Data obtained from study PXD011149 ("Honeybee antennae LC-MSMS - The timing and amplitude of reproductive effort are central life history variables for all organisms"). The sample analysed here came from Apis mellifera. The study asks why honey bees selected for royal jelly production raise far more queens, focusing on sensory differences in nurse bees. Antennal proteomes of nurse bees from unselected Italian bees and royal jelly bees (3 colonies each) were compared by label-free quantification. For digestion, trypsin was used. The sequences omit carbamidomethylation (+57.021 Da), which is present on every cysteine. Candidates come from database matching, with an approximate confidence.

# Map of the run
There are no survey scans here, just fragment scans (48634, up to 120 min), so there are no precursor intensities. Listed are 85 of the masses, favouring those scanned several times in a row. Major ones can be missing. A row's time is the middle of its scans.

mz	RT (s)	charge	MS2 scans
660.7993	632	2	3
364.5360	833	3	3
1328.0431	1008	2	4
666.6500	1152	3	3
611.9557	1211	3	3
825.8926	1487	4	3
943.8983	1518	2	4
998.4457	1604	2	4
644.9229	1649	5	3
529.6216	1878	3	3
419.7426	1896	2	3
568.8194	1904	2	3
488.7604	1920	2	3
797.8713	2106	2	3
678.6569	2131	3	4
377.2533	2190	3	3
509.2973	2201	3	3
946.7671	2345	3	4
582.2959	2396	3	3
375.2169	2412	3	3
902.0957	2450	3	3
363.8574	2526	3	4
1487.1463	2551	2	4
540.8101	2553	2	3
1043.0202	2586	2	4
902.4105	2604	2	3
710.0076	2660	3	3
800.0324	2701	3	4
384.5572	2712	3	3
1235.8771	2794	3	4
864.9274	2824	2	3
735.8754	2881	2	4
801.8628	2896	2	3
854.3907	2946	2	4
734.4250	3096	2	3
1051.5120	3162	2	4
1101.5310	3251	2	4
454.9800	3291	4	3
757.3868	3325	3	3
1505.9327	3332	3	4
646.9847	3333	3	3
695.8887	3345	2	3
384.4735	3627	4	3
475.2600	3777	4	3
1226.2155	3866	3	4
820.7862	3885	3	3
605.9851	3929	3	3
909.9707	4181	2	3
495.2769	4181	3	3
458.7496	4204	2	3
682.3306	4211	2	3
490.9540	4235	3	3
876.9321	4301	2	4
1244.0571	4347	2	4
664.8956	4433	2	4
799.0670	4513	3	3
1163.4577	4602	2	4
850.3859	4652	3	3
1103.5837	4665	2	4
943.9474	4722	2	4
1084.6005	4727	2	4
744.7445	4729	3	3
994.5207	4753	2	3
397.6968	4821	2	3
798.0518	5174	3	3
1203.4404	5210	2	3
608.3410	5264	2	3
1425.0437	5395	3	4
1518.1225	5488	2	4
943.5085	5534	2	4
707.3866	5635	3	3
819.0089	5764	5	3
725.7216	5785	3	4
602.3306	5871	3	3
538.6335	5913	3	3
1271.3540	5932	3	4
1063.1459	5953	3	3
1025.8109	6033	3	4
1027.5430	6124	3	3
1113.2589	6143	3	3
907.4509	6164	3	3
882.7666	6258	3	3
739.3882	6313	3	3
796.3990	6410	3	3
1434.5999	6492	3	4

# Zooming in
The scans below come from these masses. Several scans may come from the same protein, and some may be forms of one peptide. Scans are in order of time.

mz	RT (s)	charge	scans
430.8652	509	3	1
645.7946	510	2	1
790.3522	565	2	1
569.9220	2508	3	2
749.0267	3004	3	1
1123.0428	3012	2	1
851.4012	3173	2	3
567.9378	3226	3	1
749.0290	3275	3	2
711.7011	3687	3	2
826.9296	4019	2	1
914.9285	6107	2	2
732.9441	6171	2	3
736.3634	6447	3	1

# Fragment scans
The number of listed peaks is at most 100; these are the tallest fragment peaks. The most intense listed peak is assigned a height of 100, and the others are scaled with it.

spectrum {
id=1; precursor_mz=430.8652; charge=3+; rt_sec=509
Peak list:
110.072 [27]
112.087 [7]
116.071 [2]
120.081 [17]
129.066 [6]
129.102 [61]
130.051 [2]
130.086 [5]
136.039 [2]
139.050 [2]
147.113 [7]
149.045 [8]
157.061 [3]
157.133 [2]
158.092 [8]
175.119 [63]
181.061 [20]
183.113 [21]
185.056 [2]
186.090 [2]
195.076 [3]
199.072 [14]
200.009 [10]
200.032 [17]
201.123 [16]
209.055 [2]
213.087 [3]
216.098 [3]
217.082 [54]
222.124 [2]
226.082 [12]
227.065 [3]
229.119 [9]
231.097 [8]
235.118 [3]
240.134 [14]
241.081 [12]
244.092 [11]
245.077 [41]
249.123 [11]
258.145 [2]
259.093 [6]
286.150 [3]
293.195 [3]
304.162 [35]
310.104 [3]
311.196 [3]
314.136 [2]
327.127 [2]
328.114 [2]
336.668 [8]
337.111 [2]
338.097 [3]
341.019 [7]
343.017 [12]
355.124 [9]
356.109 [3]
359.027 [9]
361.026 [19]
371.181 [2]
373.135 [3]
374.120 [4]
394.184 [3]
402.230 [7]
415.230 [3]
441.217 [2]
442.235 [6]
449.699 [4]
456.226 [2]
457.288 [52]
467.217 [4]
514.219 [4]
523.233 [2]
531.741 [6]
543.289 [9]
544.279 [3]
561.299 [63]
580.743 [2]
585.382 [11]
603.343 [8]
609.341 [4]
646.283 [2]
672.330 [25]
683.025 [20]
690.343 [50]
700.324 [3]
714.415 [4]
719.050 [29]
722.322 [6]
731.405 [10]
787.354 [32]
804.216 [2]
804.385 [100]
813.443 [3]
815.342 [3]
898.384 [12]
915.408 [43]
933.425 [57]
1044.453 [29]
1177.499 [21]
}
What each peak is: y1 (175.119), y2 (304.162), y4 (561.299), y5 (690.343), y6 (804.385), y7 (933.425), y7++ (467.217), y8++ (531.741), y9 (1177.499), b2 (229.119), y1-NH3 (158.092), y2-H2O (286.150), y3-NH3 (415.230), y4-H2O (543.289), y5-H2O (672.330), y5-H2O++ (336.668), y6-NH3 (787.354), y6-NH3++ (394.184), y8-H2O (1044.453), y9-NH3++ (580.743), a2 (201.123), internal EN-CO (216.098), internal DE-CO (217.082), internal EN-H2O (226.082), internal DE-H2O (227.065), internal EE-CO (231.097), internal EK-H2O (240.134), internal EE-H2O (241.081), internal EN (244.092), internal DE (245.077), internal EK (258.145), internal EE (259.093), internal EEN-H2O (355.124), internal DEE-H2O (356.109), internal EEN (373.135), internal DEE (374.120), imm R-NH3 (112.087)
Matches:
- LDEENEEKER - secure, 99%

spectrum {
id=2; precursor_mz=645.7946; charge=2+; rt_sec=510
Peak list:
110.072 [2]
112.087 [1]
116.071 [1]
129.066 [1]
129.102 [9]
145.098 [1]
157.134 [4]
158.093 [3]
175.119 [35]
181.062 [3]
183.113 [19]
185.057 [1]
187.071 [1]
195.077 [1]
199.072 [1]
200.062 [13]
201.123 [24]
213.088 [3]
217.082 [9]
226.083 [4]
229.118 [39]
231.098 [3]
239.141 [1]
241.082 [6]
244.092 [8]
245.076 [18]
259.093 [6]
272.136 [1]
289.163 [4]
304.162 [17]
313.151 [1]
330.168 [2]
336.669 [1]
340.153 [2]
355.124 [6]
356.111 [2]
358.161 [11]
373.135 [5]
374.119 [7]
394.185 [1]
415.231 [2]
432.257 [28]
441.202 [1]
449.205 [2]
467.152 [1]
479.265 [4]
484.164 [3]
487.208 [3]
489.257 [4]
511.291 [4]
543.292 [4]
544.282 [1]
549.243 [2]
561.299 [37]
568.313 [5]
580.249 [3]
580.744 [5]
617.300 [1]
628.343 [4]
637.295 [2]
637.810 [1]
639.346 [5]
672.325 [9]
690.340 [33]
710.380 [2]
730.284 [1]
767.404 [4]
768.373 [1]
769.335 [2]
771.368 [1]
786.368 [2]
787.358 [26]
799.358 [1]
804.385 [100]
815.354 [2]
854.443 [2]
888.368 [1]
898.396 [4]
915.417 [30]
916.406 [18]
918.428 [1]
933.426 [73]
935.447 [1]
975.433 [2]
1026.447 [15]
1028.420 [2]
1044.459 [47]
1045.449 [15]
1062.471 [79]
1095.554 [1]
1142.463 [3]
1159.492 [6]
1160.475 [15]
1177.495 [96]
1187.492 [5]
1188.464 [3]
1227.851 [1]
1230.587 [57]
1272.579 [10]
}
Same neutral mass as scan 1, in a different charge state and at about the same time. Shared peaks include scan 1's b2, y1, y2, y4, y5, y6, y7 and y9.
What each peak is: y1 (175.119), y2 (304.162), y3 (432.257), y4 (561.299), y5 (690.340), y6 (804.385), y7 (933.426), y8 (1062.471), y9 (1177.495), b2 (229.118), b3 (358.161), b4 (487.208), b6 (730.284), y1-NH3 (158.093), y3-NH3 (415.231), y4-H2O (543.292), y5-H2O (672.325), y5-H2O++ (336.669), y6-H2O (786.368), y6-NH3 (787.358), y6-NH3++ (394.185), y7-H2O (915.417), y7-NH3 (916.406), y8-H2O (1044.459), y8-NH3 (1045.449), y9-H2O (1159.492), y9-NH3 (1160.475), y9-H2O++ (580.249), y9-NH3++ (580.744), b3-H2O (340.153), a2 (201.123), a3 (330.168), internal DE-CO (217.082), internal EN-H2O (226.083), internal EE-CO (231.098), internal EE-H2O (241.082), internal EN (244.092), internal DE (245.076), internal EE (259.093), internal EEN-H2O (355.124), internal DEE-H2O (356.111), internal EEN (373.135), internal DEE (374.119), imm R-NH3 (112.087)
Matches:
- LDEENEEKER - secure, 99%

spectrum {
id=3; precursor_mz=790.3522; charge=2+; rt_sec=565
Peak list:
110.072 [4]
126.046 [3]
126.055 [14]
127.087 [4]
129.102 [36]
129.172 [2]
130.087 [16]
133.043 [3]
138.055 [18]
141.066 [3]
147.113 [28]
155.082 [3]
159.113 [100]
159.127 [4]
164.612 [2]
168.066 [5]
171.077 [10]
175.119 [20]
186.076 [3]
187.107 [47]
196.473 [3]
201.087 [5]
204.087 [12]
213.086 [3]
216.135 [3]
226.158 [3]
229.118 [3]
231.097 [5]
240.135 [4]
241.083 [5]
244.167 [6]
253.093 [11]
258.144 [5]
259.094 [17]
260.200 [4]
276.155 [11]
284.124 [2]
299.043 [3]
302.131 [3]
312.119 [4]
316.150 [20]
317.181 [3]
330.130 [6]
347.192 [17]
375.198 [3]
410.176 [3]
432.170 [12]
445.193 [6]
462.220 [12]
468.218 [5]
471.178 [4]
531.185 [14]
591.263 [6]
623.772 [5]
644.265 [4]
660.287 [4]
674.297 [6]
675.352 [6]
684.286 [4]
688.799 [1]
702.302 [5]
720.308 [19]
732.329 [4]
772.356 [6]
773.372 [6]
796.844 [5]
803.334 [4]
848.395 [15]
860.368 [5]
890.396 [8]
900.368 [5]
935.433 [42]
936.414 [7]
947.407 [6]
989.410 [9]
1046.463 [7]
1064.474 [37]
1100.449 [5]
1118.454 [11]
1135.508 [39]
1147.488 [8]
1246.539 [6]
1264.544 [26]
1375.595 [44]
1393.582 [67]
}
What each peak is: y1 (147.113), y2 (276.155), y3 (347.192), y4 (462.220), y5 (591.263), y6 (720.308), y7 (848.395), y8 (935.433), y8++ (468.218), y9 (1064.474), y10 (1135.508), y11 (1264.544), b2 (187.107), b3 (316.150), b4 (445.193), y1-H2O (129.102), y1-NH3 (130.087), y2-H2O (258.144), y9-H2O (1046.463), y11-H2O (1246.539), y11-H2O++ (623.772), y12-H2O (1375.595), b12-NH3++ (644.265), a2 (159.113), internal EA (201.087), internal SK (216.135), internal VE (229.118), internal EE-CO (231.097), internal EE-H2O (241.083), internal EE (259.094), internal EEA-H2O (312.119), internal EEA (330.130)
Matches:
- SVEEAESKEEDAEK - secure, 99%

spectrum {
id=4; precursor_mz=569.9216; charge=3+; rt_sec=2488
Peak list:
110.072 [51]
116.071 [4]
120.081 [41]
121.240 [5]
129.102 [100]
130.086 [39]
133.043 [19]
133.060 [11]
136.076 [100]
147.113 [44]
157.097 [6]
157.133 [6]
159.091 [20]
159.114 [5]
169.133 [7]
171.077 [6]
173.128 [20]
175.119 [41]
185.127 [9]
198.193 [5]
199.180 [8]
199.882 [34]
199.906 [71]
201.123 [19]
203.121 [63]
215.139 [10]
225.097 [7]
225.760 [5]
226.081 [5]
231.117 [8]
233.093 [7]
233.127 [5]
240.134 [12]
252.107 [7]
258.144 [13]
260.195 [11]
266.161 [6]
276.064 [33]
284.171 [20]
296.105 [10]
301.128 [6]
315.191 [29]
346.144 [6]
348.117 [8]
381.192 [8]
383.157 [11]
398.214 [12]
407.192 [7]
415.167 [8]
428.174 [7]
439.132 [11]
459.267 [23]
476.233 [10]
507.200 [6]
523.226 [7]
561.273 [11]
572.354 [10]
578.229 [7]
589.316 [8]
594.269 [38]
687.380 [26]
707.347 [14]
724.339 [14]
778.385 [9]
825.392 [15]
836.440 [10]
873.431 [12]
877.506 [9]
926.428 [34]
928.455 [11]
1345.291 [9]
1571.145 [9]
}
What each peak is: y1 (147.113), y2 (284.171), y3 (398.214), y4 (561.273), y5 (724.339), y6 (825.392), y7 (926.428), b2 (231.117), b3 (346.144), y1-H2O (129.102), y1-NH3 (130.086), y2-H2O (266.161), y3-NH3 (381.192), a2 (203.121), imm H (110.072), imm C(cam) (133.043), imm Y (136.076)
Matches:
- MVDCYLTTYYNHK - secure, 99%

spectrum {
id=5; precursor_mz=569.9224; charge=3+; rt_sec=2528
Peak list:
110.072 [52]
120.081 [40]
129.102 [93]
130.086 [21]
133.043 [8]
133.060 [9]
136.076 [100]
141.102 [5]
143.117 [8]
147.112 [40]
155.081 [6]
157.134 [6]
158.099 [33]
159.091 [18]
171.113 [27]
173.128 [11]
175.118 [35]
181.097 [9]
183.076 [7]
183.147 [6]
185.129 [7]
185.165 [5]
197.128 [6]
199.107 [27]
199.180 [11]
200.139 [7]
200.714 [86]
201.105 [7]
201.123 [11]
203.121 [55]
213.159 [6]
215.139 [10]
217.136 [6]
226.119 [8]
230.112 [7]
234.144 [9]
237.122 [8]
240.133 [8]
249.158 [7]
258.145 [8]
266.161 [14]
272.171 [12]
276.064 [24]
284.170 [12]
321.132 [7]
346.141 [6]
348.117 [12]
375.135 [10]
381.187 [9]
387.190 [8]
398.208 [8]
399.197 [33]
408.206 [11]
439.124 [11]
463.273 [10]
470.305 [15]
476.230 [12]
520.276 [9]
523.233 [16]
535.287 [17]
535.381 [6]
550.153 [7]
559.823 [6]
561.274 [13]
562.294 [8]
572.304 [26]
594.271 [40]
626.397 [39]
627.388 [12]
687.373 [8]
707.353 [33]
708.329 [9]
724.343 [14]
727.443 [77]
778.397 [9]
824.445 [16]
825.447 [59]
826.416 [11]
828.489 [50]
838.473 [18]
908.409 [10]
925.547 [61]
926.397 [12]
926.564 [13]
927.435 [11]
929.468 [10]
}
Same precursor as scan 4. Recurring here: that scan's b3, y1, y2, y3, y4 and y5.
What each peak is: y1 (147.112), y2 (284.170), y3 (398.208), y4 (561.274), y5 (724.343), b3 (346.141), y1-H2O (129.102), y1-NH3 (130.086), y2-H2O (266.161), y3-NH3 (381.187), y7-H2O (908.409), a2 (203.121), internal DCY (439.124), imm H (110.072), imm C(cam) (133.043), imm Y (136.076)
Matches:
- MVDCYLTTYYNHK - secure, 99%

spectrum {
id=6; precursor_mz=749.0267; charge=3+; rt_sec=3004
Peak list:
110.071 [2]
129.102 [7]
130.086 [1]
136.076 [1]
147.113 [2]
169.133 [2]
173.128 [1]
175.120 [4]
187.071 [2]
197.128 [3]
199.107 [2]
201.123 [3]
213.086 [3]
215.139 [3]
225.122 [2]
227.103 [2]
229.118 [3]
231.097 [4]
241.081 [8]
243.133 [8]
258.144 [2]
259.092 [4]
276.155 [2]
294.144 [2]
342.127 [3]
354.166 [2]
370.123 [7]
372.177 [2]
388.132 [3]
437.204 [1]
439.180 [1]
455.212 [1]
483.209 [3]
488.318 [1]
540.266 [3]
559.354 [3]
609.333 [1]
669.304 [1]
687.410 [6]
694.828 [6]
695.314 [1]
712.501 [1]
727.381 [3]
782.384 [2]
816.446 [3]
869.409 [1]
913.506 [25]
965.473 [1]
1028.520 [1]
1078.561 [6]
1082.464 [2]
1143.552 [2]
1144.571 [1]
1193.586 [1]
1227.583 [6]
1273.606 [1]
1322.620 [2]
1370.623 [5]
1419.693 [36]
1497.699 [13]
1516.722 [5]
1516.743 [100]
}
What each peak is: y1 (147.113), y2 (276.155), y7 (965.473), y8 (1078.561), y9 (1193.586), y10 (1322.620), y11 (1419.693), y12 (1516.743), b2 (259.092), b3 (388.132), y1-H2O (129.102), y1-NH3 (130.086), y2-H2O (258.144), b2-H2O (241.081), b3-H2O (370.123), b4-H2O (483.209), a2 (231.097), internal VP-CO (169.133), internal VP (197.128), internal PE-CO (199.107), internal EV-CO (201.123), internal EL-CO (215.139), internal EL-H2O (225.122), internal PE (227.103), internal EV (229.118), internal EL (243.133), internal PED (342.127), internal EEL-H2O (354.166), internal EEL (372.177), internal PPED (439.180), internal PEDL (455.212), imm Y (136.076)
Matches:
- EEELEVPPEDLCRPYIEK - secure, 99%

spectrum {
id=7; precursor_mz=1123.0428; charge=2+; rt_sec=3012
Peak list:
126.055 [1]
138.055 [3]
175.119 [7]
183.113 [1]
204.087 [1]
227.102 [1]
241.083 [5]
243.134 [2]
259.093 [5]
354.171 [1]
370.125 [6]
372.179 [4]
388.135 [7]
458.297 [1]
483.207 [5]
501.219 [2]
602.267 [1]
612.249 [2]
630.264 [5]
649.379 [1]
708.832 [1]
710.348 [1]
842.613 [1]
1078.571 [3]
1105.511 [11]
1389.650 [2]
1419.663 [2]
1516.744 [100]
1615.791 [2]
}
The same neutral mass as scan 6, in a different charge state and at about the same time. Recurring here: scan 6's b2, b3, y8 and y12.
What each peak is: y8 (1078.571), y11++ (710.348), y12 (1516.744), b2 (259.093), b3 (388.135), b4 (501.219), b5 (630.264), b2-H2O (241.083), b3-H2O (370.125), b4-H2O (483.207), b5-H2O (612.249), a5 (602.267), internal PE (227.102), internal EL (243.134), internal EEL (372.179)
Matches:
- EEELEVPPEDLCRPYIEK - probable, 90%

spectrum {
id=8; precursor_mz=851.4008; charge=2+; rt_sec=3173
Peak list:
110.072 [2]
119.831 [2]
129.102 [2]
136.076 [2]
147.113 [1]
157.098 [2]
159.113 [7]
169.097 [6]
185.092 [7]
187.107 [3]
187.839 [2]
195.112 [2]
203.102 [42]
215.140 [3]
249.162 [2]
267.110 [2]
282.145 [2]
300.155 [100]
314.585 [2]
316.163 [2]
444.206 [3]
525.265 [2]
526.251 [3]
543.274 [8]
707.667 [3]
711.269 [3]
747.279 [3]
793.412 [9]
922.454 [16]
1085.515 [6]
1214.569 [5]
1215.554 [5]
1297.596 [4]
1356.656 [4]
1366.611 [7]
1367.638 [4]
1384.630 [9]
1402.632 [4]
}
What each peak is: y2 (203.102), y3 (300.155), b2 (187.107), b4 (444.206), b5 (543.274), b7 (793.412), b8 (922.454), b9 (1085.515), b10 (1214.569), b12 (1402.632), y2-H2O (185.092), y3-H2O (282.145), b2-H2O (169.097), b5-H2O (525.265), b5-NH3 (526.251), b11-H2O (1297.596), b12-H2O (1384.630), a2 (159.113), internal PP (195.112), internal HE (267.110), imm H (110.072), imm Y (136.076)
Matches:
- SVEQVIHEYETSPPS - secure, 99%

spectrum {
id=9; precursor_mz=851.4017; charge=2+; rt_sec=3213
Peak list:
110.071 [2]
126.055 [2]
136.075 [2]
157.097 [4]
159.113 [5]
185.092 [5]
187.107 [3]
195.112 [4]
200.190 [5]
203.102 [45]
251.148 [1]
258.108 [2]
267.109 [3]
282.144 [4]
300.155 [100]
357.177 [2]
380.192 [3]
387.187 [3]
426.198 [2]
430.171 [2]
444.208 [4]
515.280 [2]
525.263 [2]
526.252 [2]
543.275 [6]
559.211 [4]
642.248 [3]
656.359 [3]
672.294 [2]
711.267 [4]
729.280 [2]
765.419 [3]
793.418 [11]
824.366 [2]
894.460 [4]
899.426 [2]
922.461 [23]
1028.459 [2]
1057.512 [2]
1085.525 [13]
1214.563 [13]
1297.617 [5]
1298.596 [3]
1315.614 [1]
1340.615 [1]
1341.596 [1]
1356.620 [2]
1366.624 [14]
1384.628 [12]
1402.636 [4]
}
The same precursor as scan 8. Recurring here: scan 8's b5, b7, b8, b9, b10, b12, y2 and y3.
What each peak is: y2 (203.102), y3 (300.155), y4 (387.187), b2 (187.107), b4 (444.208), b5 (543.275), b6 (656.359), b7 (793.418), b8 (922.461), b9 (1085.525), b10 (1214.563), b11 (1315.614), b12 (1402.636), y2-H2O (185.092), y3-H2O (282.144), b4-H2O (426.198), b5-H2O (525.263), b5-NH3 (526.252), b11-NH3 (1298.596), b12-H2O (1384.628), a2 (159.113), a5 (515.280), a7 (765.419), a8 (894.460), internal PP (195.112), internal IH (251.148), internal EQ (258.108), internal HE (267.109), internal VEQ (357.177), internal IHE (380.192), internal HEY (430.171), internal HEYE (559.211), imm H (110.071), imm Y (136.075)
Matches:
- SVEQVIHEYETSPPS - secure, 99%

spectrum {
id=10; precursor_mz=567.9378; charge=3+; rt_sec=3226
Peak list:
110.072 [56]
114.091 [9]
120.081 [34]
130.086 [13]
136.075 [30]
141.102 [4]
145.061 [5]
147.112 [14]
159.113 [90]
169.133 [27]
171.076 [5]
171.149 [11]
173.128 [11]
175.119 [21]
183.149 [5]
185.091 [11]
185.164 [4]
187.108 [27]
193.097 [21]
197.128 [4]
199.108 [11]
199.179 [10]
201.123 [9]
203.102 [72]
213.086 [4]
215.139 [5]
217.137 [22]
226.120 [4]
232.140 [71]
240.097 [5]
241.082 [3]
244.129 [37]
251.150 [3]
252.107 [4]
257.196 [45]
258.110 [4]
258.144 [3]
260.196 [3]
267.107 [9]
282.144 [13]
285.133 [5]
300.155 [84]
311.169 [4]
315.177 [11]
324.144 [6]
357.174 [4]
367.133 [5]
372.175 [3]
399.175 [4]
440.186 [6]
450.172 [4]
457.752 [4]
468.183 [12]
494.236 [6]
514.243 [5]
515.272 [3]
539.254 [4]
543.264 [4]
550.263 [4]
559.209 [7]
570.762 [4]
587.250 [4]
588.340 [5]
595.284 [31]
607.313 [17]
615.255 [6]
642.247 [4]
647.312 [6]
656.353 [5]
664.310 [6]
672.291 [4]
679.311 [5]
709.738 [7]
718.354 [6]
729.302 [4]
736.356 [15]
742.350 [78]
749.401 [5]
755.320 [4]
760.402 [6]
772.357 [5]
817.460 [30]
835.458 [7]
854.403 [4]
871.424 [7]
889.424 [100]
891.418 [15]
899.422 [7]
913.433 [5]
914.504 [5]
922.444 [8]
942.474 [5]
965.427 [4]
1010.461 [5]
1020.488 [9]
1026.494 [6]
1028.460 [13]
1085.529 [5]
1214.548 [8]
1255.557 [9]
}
Same neutral mass as scan 9, at another charge and at about the same time. Recurring here: that scan's b2, b6, b9, b10, y2 and y3.
What each peak is: y2 (203.102), y3 (300.155), b2 (187.108), b6 (656.353), b9 (1085.529), b9++ (543.264), b10 (1214.548), y2-H2O (185.091), y3-H2O (282.144), a2 (159.113), internal VEQ (357.174), imm H (110.072), imm Y (136.075)
Matches:
- SVEQVIHEYETSPPS - probable, 90%

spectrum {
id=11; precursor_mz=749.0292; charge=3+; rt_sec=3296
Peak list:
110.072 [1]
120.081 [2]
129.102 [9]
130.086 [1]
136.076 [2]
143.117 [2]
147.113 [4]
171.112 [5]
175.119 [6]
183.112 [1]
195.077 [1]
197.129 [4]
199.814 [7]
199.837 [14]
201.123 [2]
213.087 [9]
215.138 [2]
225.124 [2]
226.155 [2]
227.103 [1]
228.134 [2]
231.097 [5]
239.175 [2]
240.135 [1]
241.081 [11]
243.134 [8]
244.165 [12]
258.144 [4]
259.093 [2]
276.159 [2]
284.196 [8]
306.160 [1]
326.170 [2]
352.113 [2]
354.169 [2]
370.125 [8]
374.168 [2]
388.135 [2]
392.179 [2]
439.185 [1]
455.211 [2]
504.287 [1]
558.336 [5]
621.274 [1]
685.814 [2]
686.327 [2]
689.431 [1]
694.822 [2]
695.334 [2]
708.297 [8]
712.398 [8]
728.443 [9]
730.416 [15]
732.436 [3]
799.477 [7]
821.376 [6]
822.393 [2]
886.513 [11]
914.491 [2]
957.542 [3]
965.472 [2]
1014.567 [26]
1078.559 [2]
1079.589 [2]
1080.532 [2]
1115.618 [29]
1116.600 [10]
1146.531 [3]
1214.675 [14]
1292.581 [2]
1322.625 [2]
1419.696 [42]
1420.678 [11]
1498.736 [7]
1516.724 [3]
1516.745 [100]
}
Same neutral mass as scan 7, at another charge, but 5 min later. The peaks in common include scan 7's b2, b3 and y12.
What each peak is: y1 (147.113), y2 (276.159), y11 (1419.696), y12 (1516.745), b2 (259.093), b3 (388.135), y1-H2O (129.102), y1-NH3 (130.086), y2-H2O (258.144), y12-H2O (1498.736), b2-H2O (241.081), b3-H2O (370.125), a2 (231.097), internal EVP (326.170), internal PPED (439.185), internal PEDL (455.211), imm Y (136.076)
Matches:
- EEELEVPPEDLCRPYIEK - secure, 99%

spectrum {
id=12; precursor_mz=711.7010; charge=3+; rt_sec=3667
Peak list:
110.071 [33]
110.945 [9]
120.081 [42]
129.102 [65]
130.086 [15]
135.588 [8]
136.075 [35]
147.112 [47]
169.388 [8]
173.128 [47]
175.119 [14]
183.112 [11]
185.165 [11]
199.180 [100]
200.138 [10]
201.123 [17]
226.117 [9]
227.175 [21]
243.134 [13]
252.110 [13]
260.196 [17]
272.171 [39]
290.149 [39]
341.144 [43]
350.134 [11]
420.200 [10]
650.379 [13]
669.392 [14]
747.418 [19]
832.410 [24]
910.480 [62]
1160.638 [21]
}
What each peak is: y1 (147.112), y2 (260.196), y7 (747.418), y8 (910.480), y10 (1160.638), y14++ (832.410), b2 (227.175), y1-H2O (129.102), y1-NH3 (130.086), a2 (199.180), internal LS-CO (173.128), internal LS-H2O (183.112), internal LS (201.123), internal PQ (226.117), internal IE (243.134), internal ENP (341.144), internal YEG (350.134), imm H (110.071), imm Y (136.075)
Matches:
- IIENPQDYHIYEGLSTLK - probable, 90%

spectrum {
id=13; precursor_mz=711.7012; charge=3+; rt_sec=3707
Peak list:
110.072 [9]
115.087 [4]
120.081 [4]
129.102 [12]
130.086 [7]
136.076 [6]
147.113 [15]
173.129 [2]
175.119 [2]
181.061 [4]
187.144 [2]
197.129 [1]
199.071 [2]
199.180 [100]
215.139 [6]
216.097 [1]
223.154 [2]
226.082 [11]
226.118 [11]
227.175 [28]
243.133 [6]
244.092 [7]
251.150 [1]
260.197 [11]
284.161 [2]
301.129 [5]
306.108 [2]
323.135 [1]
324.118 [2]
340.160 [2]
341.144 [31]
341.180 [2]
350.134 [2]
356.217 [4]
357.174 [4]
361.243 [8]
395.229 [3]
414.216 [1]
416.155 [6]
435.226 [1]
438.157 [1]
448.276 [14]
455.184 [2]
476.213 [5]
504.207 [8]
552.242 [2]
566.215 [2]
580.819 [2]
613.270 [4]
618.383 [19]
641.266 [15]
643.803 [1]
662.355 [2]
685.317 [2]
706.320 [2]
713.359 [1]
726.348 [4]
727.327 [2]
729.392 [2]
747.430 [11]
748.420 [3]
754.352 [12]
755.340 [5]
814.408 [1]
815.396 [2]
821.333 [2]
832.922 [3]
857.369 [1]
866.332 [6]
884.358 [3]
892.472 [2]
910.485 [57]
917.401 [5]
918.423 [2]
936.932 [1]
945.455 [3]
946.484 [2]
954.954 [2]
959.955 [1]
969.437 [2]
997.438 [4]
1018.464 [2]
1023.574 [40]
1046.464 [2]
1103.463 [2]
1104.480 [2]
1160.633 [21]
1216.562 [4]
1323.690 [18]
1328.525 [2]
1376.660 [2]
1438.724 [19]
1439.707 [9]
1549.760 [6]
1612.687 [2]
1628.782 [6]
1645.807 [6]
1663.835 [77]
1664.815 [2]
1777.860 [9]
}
Same precursor as scan 12. Recurring here: that scan's b2, y1, y2, y7, y8 and y10.
What each peak is: y1 (147.113), y2 (260.197), y3 (361.243), y4 (448.276), y6 (618.383), y7 (747.430), y8 (910.485), y9 (1023.574), y10 (1160.633), y10++ (580.819), y11 (1323.690), y11++ (662.355), y12 (1438.724), y14 (1663.835), y15 (1777.860), b2 (227.175), b3 (356.217), y1-H2O (129.102), y1-NH3 (130.086), y8-H2O (892.472), y13-NH3 (1549.760), y14-H2O (1645.807), y16-NH3++ (945.455), b11-NH3++ (685.317), a2 (199.180), internal TL-CO (187.144), internal TL-H2O (197.129), internal TL (215.139), internal EN-CO (216.097), internal HI-CO (223.154), internal EN-H2O (226.082), internal PQ (226.118), internal IE (243.133), internal EN (244.092), internal HI (251.150), internal YH (301.129), internal ENP-H2O (323.135), internal NPQ (340.160), internal ENP (341.144), internal YEG (350.134), internal IEN (357.174), internal YHI (414.216), internal DYH (416.155), internal PQDY (504.207), internal PQDYH (641.266), internal PQDYHI (754.352), imm H (110.072), imm Y (136.076)
Matches:
- IIENPQDYHIYEGLSTLK - secure, 99%

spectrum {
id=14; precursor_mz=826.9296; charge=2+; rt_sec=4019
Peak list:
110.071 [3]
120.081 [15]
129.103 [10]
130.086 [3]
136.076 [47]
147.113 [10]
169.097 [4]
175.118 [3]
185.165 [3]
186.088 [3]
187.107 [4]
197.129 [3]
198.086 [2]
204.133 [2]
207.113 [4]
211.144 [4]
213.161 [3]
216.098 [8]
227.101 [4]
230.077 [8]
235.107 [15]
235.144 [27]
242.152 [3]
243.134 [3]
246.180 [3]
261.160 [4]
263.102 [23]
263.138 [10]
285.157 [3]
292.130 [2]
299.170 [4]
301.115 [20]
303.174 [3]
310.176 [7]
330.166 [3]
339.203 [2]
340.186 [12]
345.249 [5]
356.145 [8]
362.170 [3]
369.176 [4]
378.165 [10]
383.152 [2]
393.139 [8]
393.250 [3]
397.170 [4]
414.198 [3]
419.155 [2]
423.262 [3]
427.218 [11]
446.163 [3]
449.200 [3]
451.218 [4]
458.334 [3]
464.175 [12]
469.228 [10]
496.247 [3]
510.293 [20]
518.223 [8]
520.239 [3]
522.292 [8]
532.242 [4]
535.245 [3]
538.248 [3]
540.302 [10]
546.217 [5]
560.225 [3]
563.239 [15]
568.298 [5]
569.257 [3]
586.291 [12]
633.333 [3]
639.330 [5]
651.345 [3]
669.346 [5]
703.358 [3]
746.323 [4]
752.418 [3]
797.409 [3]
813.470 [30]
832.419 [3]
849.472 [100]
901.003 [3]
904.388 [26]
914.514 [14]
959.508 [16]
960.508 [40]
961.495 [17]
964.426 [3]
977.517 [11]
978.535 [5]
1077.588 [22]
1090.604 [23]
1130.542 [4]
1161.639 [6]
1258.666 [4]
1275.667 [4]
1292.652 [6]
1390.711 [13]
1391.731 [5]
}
What each peak is: y1 (147.113), y2 (310.176), y3 (423.262), y4 (510.293), y5 (639.330), y6 (752.418), y7 (849.472), y8 (977.517), y9 (1090.604), y10 (1161.639), y12 (1390.711), b2 (263.138), b3 (378.165), b5 (563.239), y1-H2O (129.103), y1-NH3 (130.086), y8-H2O (959.508), y8-NH3 (960.508), y11-NH3 (1258.666), b5-NH3 (546.217), a2 (235.144), internal NA (186.088), internal PL (211.144), internal DN (230.077), internal LE (243.134), internal NAI (299.170), internal DNA (301.115), internal LES (330.166), internal IQP (339.203), internal PLE (340.186), internal YDN (393.139), internal DNAI (414.198), internal PLES (427.218), internal YDNA (464.175), internal PLESL (540.302), imm Y (136.076)
Matches:
- VYDNAIQPLESLYK - secure, 99%

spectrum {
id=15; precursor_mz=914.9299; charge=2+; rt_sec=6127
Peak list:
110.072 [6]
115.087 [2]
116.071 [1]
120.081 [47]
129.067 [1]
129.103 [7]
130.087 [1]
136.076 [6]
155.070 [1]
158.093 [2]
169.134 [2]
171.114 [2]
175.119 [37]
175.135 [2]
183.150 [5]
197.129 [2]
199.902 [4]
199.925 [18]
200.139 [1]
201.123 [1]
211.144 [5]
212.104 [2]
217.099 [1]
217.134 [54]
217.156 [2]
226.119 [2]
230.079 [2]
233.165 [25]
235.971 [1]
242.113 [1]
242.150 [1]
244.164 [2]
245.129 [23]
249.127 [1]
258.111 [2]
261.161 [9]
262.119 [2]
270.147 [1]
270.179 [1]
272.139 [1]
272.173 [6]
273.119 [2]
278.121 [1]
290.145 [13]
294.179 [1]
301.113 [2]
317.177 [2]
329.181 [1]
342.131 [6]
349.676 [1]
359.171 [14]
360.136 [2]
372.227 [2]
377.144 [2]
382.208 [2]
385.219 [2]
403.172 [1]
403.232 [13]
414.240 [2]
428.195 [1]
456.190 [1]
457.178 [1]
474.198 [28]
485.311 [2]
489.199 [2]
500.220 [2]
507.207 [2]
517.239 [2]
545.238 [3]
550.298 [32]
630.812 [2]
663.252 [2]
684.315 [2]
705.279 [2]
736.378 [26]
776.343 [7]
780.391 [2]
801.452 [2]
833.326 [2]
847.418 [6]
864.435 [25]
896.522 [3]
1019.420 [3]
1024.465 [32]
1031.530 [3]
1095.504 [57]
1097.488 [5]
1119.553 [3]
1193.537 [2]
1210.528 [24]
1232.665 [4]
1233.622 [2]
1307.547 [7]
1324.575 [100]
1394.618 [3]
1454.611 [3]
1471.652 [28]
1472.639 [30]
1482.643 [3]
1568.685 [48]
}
What each peak is: y1 (175.119), y2 (290.145), y3 (403.232), y4 (550.298), y5 (736.378), y6 (864.435), y7 (1024.465), y8 (1095.504), y9 (1210.528), y10 (1324.575), y11 (1471.652), y12 (1568.685), b2 (261.161), y1-NH3 (158.093), y2-H2O (272.139), y2-NH3 (273.119), y3-H2O (385.219), y6-NH3 (847.418), y10-NH3 (1307.547), y11-NH3 (1454.611), y12-NH3++ (776.343), a2 (233.165), internal FP-CO (217.134), internal ND (230.079), internal FP (245.129), internal FN (262.119), internal NDA (301.113), internal PFN (359.171), internal ACQ (360.136), internal FND (377.144), internal PFND (474.198), internal PFNDA (545.238), imm F (120.081)
Matches:
- LFPFNDACQWFIDR - secure, 99%

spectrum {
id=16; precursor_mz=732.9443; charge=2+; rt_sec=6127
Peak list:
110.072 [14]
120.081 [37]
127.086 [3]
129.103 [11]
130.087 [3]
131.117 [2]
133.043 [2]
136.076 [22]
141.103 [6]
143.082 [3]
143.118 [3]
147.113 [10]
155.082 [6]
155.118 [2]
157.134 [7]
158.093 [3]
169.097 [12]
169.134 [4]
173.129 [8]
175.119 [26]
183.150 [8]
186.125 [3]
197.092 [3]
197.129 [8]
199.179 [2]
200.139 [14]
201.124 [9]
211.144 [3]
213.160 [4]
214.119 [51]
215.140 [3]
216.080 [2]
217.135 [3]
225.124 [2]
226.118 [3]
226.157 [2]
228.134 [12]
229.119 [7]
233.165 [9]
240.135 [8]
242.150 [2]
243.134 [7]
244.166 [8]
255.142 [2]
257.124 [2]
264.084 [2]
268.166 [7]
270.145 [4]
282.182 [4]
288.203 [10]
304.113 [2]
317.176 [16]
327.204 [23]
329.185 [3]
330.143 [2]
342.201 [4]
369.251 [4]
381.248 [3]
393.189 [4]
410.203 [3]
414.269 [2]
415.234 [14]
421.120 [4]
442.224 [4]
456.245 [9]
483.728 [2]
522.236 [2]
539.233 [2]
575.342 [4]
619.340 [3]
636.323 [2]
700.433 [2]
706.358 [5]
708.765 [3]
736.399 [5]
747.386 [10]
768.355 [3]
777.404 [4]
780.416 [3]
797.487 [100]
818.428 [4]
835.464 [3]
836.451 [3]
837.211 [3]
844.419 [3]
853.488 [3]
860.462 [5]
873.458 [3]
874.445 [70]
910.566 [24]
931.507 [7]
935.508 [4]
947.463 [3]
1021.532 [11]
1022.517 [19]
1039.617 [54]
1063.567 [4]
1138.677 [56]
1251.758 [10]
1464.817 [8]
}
What each peak is: y1 (175.119), y2 (288.203), y6 (700.433), y7 (797.487), y8 (910.566), y9 (1039.617), y10 (1138.677), y11 (1251.758), b2 (214.119), b3 (327.204), y1-NH3 (158.093), b2-NH3 (197.092), a2 (186.125), internal IPG (268.166), internal IVE (342.201), internal IPGI (381.248), internal NIVE (456.245)
Matches:
- VNIVEIPGILEIR - secure, 99%

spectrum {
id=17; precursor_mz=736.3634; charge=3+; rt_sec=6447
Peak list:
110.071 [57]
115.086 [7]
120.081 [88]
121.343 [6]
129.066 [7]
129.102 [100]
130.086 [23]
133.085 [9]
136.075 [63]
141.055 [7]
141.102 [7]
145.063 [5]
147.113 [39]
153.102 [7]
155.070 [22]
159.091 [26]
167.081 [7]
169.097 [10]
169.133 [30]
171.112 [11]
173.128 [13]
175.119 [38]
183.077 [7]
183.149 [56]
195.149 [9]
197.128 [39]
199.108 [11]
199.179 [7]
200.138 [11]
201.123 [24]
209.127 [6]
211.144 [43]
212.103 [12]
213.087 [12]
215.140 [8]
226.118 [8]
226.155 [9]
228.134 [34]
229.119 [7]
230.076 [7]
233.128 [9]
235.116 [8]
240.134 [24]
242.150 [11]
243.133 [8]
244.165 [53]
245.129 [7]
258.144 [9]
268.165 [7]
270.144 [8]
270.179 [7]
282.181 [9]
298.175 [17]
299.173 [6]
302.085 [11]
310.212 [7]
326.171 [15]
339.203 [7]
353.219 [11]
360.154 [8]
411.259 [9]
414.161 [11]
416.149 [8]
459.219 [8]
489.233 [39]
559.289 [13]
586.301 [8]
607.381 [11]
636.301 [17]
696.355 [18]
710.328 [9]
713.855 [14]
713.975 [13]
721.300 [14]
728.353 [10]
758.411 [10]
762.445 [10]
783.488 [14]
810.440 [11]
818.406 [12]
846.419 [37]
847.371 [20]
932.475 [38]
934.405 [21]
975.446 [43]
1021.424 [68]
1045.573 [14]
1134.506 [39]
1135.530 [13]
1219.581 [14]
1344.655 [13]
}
What each peak is: y1 (175.119), y3++ (243.133), y4 (586.301), y6 (847.371), y7 (934.405), y8 (1021.424), y9 (1134.506), y11 (1344.655), b2 (228.134), a2 (200.138), internal DFP (360.154), internal PLLS (411.259), internal PLYD (489.233), internal PLYDF (636.301), imm F (120.081), imm Y (136.075)
Matches:
- LNPLYDFPLLSSTCTYFR - secure, 99%

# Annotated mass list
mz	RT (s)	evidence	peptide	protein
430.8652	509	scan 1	LDEENEEKER	Sarcalumenin isoform X1 (A0A7M7L6D1)
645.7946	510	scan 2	LDEENEEKER	Sarcalumenin isoform X1 (A0A7M7L6D1)
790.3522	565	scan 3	SVEEAESKEEDAEK	Sarcalumenin isoform X1 (A0A7M7L6D1)
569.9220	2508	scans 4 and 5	MVDCYLTTYYNHK	Sarcalumenin isoform X1 (A0A7M7L6D1)
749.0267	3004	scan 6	EEELEVPPEDLCRPYIEK	Sarcalumenin isoform X1 (A0A7M7L6D1)
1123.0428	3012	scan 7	EEELEVPPEDLCRPYIEK	Sarcalumenin isoform X1 (A0A7M7L6D1)
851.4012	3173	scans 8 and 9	SVEQVIHEYETSPPS	Sarcalumenin isoform X1 (A0A7M7L6D1)
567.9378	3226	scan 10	SVEQVIHEYETSPPS	Sarcalumenin isoform X1 (A0A7M7L6D1)
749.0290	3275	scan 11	EEELEVPPEDLCRPYIEK	Sarcalumenin isoform X1 (A0A7M7L6D1)
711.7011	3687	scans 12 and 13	IIENPQDYHIYEGLSTLK	Sarcalumenin isoform X1 (A0A7M7L6D1)
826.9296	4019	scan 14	VYDNAIQPLESLYK	Sarcalumenin isoform X1 (A0A7M7L6D1)
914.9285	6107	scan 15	LFPFNDACQWFIDR	Sarcalumenin isoform X1 (A0A7M7L6D1)
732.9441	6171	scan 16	VNIVEIPGILEIR	Sarcalumenin isoform X1 (A0A7M7L6D1)
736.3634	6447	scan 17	LNPLYDFPLLSSTCTYFR	Sarcalumenin isoform X1 (A0A7M7L6D1)

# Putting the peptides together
- Scans 1, 2, 3, 4, 5, 6, 7, 8, 9, 10, 11, 12, 13, 14, 15, 16 and 17: 10 peptides of Sarcalumenin isoform X1 (LOC100576703, A0A7M7L6D1). These scans cover residues 30-47, 368-381, 442-451, 467-480, 607-619, 625-638, 767-779, 792-809, 828-845 and 870-884 of its 884 residues.